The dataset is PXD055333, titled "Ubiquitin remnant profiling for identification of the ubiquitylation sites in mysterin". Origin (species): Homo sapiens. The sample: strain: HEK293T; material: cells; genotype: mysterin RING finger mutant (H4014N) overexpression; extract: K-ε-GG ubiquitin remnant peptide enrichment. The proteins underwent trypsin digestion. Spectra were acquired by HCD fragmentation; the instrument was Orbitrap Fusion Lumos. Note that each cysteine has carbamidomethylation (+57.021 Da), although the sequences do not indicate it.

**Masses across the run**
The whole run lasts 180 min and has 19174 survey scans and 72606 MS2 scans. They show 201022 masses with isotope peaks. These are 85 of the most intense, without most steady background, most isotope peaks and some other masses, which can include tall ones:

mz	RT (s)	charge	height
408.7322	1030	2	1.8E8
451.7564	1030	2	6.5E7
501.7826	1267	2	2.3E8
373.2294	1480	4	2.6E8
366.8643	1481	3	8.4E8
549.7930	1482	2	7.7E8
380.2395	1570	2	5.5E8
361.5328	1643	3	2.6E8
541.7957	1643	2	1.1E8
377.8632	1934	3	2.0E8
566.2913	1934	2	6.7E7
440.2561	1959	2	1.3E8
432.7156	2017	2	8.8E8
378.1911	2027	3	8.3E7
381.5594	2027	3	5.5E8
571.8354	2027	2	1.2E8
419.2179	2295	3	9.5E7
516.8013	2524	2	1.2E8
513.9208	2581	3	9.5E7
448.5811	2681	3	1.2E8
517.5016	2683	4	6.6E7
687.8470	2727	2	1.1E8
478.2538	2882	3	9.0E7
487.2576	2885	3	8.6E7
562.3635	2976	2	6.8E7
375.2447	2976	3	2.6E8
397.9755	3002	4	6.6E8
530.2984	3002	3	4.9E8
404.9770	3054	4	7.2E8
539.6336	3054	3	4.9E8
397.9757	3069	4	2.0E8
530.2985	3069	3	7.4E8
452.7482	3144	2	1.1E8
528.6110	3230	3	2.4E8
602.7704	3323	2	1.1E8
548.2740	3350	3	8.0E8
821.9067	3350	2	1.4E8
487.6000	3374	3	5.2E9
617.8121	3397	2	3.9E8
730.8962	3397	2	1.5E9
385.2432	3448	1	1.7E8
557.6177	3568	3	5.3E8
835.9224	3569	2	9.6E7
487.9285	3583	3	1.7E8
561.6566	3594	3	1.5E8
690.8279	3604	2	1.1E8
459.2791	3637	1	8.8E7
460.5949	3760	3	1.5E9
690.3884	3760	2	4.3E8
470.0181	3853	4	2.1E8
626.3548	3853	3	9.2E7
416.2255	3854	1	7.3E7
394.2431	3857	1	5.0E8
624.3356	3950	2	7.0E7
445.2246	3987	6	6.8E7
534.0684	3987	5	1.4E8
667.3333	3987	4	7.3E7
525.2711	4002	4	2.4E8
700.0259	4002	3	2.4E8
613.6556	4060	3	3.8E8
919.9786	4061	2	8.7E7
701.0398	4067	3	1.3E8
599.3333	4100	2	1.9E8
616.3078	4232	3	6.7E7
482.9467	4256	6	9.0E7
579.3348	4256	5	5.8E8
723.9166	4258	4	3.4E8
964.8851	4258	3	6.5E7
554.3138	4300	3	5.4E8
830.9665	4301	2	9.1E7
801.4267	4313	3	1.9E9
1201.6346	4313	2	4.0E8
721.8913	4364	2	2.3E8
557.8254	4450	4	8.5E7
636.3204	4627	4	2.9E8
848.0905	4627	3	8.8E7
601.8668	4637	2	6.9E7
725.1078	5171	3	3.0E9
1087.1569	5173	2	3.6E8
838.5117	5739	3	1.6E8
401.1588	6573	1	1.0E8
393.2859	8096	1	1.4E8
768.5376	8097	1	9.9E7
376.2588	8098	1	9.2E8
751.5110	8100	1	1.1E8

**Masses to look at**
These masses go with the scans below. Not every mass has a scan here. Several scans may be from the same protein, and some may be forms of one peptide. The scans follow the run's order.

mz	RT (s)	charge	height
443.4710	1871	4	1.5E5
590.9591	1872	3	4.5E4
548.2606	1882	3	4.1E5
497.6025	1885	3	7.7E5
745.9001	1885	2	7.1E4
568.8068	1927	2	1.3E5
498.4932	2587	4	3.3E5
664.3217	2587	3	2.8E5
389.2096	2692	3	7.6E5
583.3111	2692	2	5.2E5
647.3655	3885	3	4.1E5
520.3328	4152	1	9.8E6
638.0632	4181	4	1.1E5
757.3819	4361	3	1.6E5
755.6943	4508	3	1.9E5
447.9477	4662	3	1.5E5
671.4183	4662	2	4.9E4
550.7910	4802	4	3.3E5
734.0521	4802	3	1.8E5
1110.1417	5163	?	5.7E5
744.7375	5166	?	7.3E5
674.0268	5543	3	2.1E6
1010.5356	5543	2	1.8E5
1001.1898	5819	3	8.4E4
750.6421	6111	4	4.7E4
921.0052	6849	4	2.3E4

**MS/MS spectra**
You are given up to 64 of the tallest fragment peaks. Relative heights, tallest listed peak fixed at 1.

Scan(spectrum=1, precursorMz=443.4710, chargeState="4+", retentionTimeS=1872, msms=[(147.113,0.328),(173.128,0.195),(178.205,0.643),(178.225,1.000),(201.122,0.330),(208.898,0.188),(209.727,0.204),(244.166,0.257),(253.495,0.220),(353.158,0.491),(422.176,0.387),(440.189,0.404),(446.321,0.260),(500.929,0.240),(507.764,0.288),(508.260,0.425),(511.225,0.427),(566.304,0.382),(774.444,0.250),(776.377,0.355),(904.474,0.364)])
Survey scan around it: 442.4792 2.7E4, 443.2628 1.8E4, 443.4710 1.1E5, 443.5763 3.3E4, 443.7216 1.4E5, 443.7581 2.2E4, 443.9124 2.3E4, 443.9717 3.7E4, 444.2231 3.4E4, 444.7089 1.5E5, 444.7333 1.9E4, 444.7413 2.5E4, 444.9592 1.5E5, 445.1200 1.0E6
Marked peaks:
147.113: y1+
776.377: y5+
904.474: y6+
566.304: y8++
353.158: b4+
440.189: b5+
511.225: b6+
507.764: y7-H2O++
508.260: y7-NH3++
422.176: b5-H2O+
Putative peptide: HSGASAEVQKEEEK[GG]K
Chance of being right: 90%
Close rivals: HSGASAEVQK[GG]EEEKK, probability 5%
The peaks do not settle the modification site.

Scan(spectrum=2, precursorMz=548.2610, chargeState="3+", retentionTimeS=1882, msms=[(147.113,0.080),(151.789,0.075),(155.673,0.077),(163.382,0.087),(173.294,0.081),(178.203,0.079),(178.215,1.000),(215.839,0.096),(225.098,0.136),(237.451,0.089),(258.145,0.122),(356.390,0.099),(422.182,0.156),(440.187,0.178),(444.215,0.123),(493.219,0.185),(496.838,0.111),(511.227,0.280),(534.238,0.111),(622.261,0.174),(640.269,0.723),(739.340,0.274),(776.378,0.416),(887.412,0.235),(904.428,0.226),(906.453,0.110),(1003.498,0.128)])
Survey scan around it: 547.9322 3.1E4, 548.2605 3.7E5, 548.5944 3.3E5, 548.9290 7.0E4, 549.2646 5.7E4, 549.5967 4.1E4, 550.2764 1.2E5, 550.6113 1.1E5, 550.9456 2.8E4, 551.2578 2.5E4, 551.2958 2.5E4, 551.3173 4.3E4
Against scan 1, this peptide measures about 128.09 Da lighter. Recurring here: scan 1's b5+, b6+ and y1+. Moved by the same mass: that scan's y6+ to 776.378 (y5+ here).
Marked peaks:
147.113: y1+
534.238: y4+
776.378: y5+
904.428: y6+
1003.498: y7+
225.098: b2+
440.187: b5+
511.227: b6+
640.269: b7+
739.340: b8+
258.145: y2-H2O+
887.412: y6-NH3+
444.215: y6-NH3++
422.182: b5-H2O+
493.219: b6-H2O+
622.261: b7-H2O+
Putative peptide: HSGASAEVQK[GG]EEEK
Chance of being right: 99%

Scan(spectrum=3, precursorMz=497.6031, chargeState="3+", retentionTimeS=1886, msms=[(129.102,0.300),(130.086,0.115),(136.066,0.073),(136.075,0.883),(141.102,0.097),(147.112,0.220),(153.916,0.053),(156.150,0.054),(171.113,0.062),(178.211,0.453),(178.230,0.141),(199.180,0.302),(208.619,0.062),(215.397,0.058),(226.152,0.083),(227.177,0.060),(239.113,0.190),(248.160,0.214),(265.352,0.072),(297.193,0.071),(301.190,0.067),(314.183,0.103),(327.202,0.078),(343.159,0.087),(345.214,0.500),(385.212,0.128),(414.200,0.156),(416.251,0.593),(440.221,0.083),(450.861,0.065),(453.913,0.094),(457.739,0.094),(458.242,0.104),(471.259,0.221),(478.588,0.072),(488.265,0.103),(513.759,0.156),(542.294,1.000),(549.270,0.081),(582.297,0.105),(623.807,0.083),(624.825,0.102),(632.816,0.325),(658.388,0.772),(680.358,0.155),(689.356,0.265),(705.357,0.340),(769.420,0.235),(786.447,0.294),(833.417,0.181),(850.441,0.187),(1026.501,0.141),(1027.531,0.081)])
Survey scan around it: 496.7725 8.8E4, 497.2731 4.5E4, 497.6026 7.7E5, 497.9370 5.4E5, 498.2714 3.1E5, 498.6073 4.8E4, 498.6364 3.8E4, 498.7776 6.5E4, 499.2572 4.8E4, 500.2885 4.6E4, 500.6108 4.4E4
Marked peaks:
147.112: y1+
248.160: y2+
345.214: y3+
416.251: y4+
658.388: y5+
786.447: y6+
226.152: b2+
471.259: b5+
542.294: b6+
705.357: b7+
833.417: b8+
129.102: y1-H2O+
130.086: y1-NH3+
327.202: y3-H2O+
769.420: y6-NH3+
385.212: y6-NH3++
314.183: K[GG]A internal
343.159: PSSA internal
414.200: PSSAA internal
136.075: imm. Y
Putative peptide: KPSSAAYQK[GG]APTK
Chance of being right: 99%

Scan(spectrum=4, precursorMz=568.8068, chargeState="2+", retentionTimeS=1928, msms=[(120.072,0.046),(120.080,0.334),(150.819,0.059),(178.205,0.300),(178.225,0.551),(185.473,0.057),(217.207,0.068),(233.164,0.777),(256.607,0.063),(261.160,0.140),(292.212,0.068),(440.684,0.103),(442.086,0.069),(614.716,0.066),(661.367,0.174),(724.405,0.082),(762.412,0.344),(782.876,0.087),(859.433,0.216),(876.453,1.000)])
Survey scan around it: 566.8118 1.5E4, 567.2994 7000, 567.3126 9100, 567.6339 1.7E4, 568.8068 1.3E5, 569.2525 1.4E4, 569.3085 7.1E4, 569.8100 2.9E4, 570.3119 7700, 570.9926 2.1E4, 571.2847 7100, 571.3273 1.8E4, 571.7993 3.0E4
Marked peaks: no assignments
Putative peptide: unknown

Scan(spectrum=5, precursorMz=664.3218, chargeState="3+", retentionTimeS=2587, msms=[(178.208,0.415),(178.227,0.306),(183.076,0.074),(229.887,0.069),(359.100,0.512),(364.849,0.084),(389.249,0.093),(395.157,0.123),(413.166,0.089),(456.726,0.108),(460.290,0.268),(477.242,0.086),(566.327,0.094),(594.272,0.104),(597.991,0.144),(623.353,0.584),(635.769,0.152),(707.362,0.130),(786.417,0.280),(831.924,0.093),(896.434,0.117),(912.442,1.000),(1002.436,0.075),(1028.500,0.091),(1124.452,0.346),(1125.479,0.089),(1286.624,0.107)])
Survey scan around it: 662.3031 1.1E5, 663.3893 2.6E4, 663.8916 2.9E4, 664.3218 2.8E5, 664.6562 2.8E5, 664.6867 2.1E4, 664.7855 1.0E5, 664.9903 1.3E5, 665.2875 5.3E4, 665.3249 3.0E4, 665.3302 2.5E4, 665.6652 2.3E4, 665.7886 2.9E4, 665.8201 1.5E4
Marked peaks:
389.249: y2+
460.290: y3+
623.353: y4+
786.417: y5+
707.362: y11++
183.076: b2-H2O+
413.166: b4-H2O+
594.272: b11-H2O++
Putative peptide: EAETFKEQGNAYYAK[GG]K
Chance of being right: 85%

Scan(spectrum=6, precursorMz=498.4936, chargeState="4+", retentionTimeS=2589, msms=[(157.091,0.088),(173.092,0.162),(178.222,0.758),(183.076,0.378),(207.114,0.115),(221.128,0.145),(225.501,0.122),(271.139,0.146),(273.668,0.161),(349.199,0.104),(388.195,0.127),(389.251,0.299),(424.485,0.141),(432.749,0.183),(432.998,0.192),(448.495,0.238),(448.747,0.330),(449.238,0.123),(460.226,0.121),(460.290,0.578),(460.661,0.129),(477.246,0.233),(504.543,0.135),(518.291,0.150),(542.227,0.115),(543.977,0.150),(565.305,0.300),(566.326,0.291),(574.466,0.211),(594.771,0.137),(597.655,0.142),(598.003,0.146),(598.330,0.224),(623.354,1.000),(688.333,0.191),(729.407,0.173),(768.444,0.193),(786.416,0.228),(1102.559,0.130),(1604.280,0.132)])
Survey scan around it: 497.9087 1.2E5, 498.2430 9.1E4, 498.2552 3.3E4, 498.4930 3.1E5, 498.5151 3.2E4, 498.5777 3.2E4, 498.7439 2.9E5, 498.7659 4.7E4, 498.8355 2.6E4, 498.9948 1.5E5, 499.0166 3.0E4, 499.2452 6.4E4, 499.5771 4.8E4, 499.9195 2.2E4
The same neutral mass as scan 5, at another charge and at about the same time. The peaks in common include scan 5's y2+, y3+, y4+ and y5+.
Marked peaks:
389.251: y2+
460.290: y3+
623.354: y4+
786.416: y5+
183.076: b2-H2O+
688.333: b6-H2O+
594.771: b11-NH3++
173.092: a2+
477.246: YAK[GG] internal
Putative peptide: EAETFKEQGNAYYAK[GG]K
Chance of being right: 85%

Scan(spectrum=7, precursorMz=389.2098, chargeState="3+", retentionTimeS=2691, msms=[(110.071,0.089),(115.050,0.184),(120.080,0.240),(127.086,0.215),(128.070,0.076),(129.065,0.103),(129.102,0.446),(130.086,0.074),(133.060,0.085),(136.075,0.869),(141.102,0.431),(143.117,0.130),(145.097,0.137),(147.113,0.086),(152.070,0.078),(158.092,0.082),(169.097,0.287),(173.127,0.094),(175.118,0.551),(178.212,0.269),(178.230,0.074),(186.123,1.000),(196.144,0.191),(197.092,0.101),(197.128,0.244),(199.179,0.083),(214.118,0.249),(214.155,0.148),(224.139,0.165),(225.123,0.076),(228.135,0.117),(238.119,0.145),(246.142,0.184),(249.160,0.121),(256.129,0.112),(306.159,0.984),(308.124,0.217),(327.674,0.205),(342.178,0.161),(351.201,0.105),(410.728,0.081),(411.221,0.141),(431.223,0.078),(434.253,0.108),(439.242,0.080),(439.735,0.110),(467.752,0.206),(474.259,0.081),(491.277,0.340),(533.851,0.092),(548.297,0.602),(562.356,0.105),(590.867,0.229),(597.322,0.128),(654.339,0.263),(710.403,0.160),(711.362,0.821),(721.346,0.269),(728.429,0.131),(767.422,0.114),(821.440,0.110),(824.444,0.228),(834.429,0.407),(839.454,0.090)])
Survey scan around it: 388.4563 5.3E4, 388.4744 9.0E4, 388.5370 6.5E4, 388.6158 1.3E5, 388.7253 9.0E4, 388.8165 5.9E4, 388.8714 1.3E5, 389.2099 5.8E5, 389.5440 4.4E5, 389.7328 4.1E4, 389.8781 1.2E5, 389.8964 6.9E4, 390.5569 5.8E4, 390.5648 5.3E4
Marked peaks:
175.118: y1+
306.159: y2+
548.297: y3+
711.362: y4+
824.444: y5+
214.118: b2+
342.178: b3+
158.092: y1-NH3+
197.092: b2-NH3+
186.123: a2+
136.075: imm. Y
Putative peptide: NVQLYK[GG]MR
Chance of being right: 99%

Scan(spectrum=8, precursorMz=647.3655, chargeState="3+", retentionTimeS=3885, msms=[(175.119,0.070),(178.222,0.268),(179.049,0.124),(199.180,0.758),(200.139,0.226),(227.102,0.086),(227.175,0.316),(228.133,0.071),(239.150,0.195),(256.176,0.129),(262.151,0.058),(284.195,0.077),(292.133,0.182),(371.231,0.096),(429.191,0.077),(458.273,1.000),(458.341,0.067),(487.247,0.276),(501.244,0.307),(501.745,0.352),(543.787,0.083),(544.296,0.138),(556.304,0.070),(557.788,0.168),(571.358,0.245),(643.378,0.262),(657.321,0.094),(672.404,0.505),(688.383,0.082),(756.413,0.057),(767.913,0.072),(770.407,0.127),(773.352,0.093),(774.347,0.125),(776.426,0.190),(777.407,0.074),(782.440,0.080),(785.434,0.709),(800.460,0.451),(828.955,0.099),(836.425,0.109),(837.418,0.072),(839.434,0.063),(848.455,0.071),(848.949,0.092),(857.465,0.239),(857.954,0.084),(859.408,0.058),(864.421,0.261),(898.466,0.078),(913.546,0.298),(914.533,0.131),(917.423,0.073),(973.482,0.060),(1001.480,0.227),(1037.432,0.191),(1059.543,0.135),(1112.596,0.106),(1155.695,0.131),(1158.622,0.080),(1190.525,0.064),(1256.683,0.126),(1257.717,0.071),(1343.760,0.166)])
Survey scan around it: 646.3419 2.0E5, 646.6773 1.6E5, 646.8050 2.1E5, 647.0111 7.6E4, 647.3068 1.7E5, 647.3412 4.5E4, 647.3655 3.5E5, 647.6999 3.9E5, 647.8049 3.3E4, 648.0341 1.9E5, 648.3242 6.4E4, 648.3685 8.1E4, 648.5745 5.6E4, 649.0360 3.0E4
Marked peaks:
175.119: y1+
262.151: y2+
458.273: y4+
571.358: y5+
672.404: y6+
800.460: y7+
913.546: y8+
1155.695: y9+
1343.760: y11+
785.434: y13++
828.955: y14++
857.465: y15++
227.175: b2+
284.195: b3+
371.231: b4+
776.426: y13-H2O++
848.455: y15-H2O++
848.949: y15-NH3++
199.180: a2+
227.102: PE internal
657.321: PESTK[GG] internal
770.407: PESTK[GG]L internal
Putative peptide: LLGSPESTK[GG]LQTLPVSR
Chance of being right: 99%

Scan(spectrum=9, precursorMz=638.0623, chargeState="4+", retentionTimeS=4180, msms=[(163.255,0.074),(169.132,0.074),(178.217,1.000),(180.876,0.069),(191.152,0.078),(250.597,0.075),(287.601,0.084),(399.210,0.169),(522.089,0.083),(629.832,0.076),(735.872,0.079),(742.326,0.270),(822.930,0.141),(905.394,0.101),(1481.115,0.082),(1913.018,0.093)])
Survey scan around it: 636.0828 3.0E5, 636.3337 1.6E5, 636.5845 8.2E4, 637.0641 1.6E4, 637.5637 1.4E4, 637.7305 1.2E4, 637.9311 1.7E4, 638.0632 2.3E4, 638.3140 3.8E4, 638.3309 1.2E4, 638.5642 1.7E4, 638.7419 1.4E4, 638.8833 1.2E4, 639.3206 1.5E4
Marked peaks:
822.930: y13++
399.210: b3+
742.326: b6+
905.394: b7+
Putative peptide: QRNPMDYPVEDAFCK[GG]PQLVK
Chance of being right: 45%
Close rivals: QRNPMDYPVEDAFCKPQLVK[GG], probability 15%
The peaks do not settle the modification site.

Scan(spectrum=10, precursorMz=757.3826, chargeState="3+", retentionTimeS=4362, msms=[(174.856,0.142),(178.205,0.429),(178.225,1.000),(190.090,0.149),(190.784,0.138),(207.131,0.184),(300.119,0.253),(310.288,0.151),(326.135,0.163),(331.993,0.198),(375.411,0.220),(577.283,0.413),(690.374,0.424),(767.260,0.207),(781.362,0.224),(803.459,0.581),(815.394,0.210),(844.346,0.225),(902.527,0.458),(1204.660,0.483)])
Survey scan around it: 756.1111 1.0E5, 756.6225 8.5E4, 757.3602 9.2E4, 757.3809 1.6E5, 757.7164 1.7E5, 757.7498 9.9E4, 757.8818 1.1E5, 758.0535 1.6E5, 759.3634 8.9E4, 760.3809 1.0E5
Marked peaks:
577.283: y3+
690.374: y4+
803.459: y5+
902.527: y6+
1204.660: y9+
300.119: b3+
Putative peptide: DPSQPQQWVSSQVLLCK[GG]R
Chance of being right: 90%

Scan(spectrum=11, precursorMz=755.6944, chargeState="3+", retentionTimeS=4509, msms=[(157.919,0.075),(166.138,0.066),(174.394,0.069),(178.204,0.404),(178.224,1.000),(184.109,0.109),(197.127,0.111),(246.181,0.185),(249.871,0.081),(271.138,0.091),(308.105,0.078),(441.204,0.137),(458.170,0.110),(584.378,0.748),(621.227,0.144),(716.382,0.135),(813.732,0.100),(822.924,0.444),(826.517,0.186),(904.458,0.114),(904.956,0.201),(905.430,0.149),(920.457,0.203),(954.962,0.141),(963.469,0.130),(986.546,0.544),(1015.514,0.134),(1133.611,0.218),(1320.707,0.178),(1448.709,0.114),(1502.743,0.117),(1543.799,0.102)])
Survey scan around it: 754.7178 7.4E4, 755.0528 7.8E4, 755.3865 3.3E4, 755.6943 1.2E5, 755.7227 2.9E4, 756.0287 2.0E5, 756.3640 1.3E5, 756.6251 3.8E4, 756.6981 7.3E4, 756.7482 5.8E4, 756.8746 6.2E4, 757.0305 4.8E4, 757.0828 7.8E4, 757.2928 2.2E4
Marked peaks:
246.181: y2+
584.378: y5+
826.517: y6+
986.546: y7+
1133.611: y8+
1448.709: y11+
822.924: y13++
904.458: y14++
458.170: b4+
621.227: b5+
184.109: a2+
197.127: PV internal
308.105: FC internal
904.956: y14++ isotope
Putative peptide: NPMDYPVEDAFCK[GG]PQLVK
Chance of being right: 90%

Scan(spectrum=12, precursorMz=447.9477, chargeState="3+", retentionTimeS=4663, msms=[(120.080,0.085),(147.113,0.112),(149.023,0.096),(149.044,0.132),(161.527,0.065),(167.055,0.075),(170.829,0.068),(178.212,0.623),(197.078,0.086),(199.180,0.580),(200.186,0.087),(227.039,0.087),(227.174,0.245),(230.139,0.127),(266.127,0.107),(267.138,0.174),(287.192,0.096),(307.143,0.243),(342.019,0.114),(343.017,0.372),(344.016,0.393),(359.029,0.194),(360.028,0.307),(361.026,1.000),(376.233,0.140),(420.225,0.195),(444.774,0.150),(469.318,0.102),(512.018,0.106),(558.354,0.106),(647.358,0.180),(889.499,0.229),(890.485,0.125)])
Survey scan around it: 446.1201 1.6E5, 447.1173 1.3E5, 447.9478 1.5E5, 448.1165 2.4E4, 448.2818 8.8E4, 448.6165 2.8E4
Marked peaks:
147.113: y1+
307.143: y2+
420.225: y3+
647.358: y5+
889.499: y6+
227.174: b2+
199.180: a2+
200.186: a2+ isotope
Putative peptide: LLLLK[GG]NLLCK
Chance of being right: 99%

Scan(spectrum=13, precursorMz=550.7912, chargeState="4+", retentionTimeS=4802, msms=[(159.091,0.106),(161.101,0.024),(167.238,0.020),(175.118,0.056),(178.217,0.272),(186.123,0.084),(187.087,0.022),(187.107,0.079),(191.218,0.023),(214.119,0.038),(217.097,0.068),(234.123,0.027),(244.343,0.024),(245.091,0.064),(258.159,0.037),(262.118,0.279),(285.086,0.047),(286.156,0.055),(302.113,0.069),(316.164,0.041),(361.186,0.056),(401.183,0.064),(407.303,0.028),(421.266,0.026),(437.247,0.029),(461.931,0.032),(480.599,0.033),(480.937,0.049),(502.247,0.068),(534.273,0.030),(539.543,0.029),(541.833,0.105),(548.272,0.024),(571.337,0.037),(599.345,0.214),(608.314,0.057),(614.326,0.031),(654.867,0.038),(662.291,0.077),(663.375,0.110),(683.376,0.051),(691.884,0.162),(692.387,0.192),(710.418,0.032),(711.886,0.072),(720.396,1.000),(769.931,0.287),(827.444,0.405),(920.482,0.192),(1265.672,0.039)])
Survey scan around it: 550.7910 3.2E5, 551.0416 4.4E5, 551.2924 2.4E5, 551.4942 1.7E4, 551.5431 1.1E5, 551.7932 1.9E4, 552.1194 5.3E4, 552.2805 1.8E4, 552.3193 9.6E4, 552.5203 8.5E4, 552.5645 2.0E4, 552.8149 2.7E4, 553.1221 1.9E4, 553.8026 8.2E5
Marked peaks:
175.118: y1+
571.337: y4+
541.833: y7++
599.345: y8++
663.375: y9++
691.884: y10++
720.396: y11++
480.599: y11+++
769.931: y12++
827.444: y13++
262.118: b2+
361.186: b3+
662.291: b5+
920.482: b15++
654.867: y9-NH3++
683.376: y10-NH3++
711.886: y11-NH3++
245.091: b2-NH3+
234.123: a2+
186.123: NV-CO internal
214.119: NV internal
258.159: VW-CO internal
286.156: VW internal
302.113: WD internal
401.183: VWD internal
159.091: imm. W
480.937: y11+++ isotope
692.387: y10++ isotope
Putative peptide: FNVWDVGGQDK[GG]IRPLWR
Chance of being right: 99%

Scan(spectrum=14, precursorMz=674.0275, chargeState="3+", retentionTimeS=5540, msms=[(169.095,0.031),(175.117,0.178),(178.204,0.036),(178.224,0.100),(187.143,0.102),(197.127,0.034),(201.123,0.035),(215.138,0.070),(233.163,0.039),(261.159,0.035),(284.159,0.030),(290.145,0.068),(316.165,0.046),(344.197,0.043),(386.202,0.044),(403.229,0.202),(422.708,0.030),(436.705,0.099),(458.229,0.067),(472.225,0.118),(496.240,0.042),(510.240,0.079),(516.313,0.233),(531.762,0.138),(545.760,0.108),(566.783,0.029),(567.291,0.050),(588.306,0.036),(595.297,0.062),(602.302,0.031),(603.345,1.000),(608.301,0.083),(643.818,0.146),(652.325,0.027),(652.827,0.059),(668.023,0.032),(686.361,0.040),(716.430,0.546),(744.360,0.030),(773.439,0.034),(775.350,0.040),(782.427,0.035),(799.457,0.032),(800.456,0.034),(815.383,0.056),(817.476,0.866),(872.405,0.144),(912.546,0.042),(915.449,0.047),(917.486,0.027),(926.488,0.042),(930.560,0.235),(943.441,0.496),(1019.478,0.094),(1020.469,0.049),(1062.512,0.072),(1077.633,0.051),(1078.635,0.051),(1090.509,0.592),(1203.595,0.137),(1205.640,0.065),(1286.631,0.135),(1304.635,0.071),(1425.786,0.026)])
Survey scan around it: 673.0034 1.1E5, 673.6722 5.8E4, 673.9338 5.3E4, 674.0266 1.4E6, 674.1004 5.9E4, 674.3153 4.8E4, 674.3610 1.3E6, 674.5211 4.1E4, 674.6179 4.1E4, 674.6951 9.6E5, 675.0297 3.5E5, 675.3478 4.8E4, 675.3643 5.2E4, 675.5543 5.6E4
Marked peaks:
175.117: y1+
290.145: y2+
403.229: y3+
516.313: y4+
603.345: y5+
716.430: y6+
817.476: y7+
930.560: y8+
1077.633: y9+
926.488: y17++
169.095: b2+
316.165: b3+
595.297: b6+
652.325: b7+
815.383: b8+
872.405: b9+
436.705: b9++
943.441: b10+
472.225: b10++
1090.509: b11+
545.760: b11++
1203.595: b12+
602.302: b12++
1304.635: b13+
652.827: b13++
386.202: y3-NH3+
800.456: y7-NH3+
912.546: y8-H2O+
917.486: y17-H2O++
1286.631: b13-H2O+
643.818: b13-H2O++
915.449: a10+
1062.512: a11+
668.023: precursor-H2O+++
187.143: LT-CO internal
197.127: LT-H2O internal
201.123: LS internal
215.138: LT internal
233.163: FL-CO internal
261.159: FL internal
1078.635: y9+ isotope
Putative peptide: APFAAHGYGAFLTLSILDR
Chance of being right: 99%

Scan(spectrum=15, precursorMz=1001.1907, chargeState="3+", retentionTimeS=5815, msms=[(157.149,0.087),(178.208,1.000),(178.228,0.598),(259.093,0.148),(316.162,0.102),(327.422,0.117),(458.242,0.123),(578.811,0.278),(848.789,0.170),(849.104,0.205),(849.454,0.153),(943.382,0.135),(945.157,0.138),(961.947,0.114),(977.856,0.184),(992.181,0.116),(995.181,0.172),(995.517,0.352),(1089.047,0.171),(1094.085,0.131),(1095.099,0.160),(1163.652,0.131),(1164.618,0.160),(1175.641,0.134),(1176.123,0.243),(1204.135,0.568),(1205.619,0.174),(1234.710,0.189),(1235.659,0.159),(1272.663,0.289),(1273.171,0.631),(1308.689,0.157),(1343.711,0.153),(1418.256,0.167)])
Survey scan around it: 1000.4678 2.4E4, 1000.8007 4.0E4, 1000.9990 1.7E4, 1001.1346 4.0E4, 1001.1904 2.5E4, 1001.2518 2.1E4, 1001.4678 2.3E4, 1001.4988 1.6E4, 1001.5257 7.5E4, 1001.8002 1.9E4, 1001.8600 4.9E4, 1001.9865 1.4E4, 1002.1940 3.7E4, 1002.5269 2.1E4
Marked peaks:
578.811: y9++
849.454: y14++
1094.085: y19++
1175.641: y20++
1204.135: y21++
1272.663: y22++
1343.711: y24++
945.157: y25+++
316.162: b3+
458.242: b5+
995.181: precursor-H2O+++
995.517: precursor-NH3+++
1273.171: y22++ isotope
Putative peptide: APFAAHGYGAFLTLSILDRYYTPTISR
Chance of being right: 90%

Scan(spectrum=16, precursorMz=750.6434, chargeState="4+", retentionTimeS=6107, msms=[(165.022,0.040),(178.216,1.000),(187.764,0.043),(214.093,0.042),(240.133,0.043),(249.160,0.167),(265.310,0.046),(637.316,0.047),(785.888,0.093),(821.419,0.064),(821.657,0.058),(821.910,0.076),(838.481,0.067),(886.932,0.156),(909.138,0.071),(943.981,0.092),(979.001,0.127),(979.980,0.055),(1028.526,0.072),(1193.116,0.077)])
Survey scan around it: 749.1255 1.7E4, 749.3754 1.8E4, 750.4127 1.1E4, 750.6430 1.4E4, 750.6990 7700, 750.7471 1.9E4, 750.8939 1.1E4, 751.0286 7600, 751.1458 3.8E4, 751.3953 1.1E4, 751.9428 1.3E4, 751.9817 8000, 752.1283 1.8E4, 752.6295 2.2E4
Marked peaks:
785.888: y13++
821.419: y14++
886.932: y15++
979.001: y17++
1028.526: y18++
1193.116: y21++
249.160: a2+
240.133: PAA internal
Putative peptide: LYPAAVDTIVAIMAEGK[GG]QHALCVGVMK
Chance of being right: 45%
Close rivals: LYPAAVDTIVAIMAEGKQHALCVGVMK[GG], probability 15%
The peaks do not settle the modification site.

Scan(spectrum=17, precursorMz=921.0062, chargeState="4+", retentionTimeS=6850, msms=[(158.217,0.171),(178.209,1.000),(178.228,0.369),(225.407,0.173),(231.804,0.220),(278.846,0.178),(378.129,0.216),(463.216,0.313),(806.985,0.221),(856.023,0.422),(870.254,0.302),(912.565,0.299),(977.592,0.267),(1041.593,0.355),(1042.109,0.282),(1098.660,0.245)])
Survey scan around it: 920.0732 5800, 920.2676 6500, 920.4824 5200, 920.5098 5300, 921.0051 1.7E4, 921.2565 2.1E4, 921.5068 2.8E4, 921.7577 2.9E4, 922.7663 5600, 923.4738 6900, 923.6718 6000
Marked peaks:
856.023: y15++
912.565: y16++
378.129: b3+
Putative peptide: FDDIAGQDLAK[GG]QALQEIVILPSLRPELFTGLR
Chance of being right: 60%

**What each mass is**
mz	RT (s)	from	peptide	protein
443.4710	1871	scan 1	HSGASAEVQKEEEK[GG]K (site uncertain)	DNAJC7
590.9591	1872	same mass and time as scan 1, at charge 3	HSGASAEVQKEEEK[GG]K (site uncertain)	DNAJC7
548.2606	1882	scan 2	HSGASAEVQK[GG]EEEK	DNAJC7
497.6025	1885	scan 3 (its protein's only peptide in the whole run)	KPSSAAYQK[GG]APTK	SDC2 (rests on one peptide)
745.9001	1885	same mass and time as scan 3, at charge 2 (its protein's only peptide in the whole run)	KPSSAAYQK[GG]APTK	SDC2 (rests on one peptide)
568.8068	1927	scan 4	unknown	-
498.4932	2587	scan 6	EAETFKEQGNAYYAK[GG]K	DNAJC7
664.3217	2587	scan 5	EAETFKEQGNAYYAK[GG]K	DNAJC7
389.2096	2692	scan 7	NVQLYK[GG]MR	PSMB2
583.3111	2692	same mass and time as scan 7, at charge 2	NVQLYK[GG]MR	PSMB2
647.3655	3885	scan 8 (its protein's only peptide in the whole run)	LLGSPESTK[GG]LQTLPVSR	RFT1 (rests on one peptide)
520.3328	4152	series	likely an ethoxylated polymer, in a series with steps of C2H4O	-
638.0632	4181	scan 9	QRNPMDYPVEDAFCK[GG]PQLVK (only a guess)	GPRC5A, if the peptide is right
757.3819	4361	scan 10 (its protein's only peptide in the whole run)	DPSQPQQWVSSQVLLCK[GG]R	TMEM201 (rests on one peptide)
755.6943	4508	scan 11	NPMDYPVEDAFCK[GG]PQLVK	GPRC5A
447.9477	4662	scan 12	LLLLK[GG]NLLCK	SPAST
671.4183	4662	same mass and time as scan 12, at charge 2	LLLLK[GG]NLLCK	SPAST
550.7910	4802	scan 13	FNVWDVGGQDK[GG]IRPLWR	ARF6
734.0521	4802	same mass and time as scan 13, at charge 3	FNVWDVGGQDK[GG]IRPLWR	ARF6
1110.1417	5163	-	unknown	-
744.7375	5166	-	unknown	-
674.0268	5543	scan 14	APFAAHGYGAFLTLSILDR	PSMB2
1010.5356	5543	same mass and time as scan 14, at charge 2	APFAAHGYGAFLTLSILDR	PSMB2
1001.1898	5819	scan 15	APFAAHGYGAFLTLSILDRYYTPTISR	PSMB2
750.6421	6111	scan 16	LYPAAVDTIVAIMAEGK[GG]QHALCVGVMK (only a guess)	MCTS1, if the peptide is right
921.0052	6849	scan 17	FDDIAGQDLAK[GG]QALQEIVILPSLRPELFTGLR (uncertain)	SPAST, if the peptide is right

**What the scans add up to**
- Scans 1, 2, 5 and 6: 3 peptides of DnaJ homolog subfamily C member 7 (DNAJC7, Q99615). These scans cover residues 27-42 and 413-427 of its 494 residues.
- Scans 7, 14 and 15: 3 peptides of Proteasome subunit beta type-2 (PSMB2, P49721). These scans cover residues 63-70 and 127-153 of its 201 residues.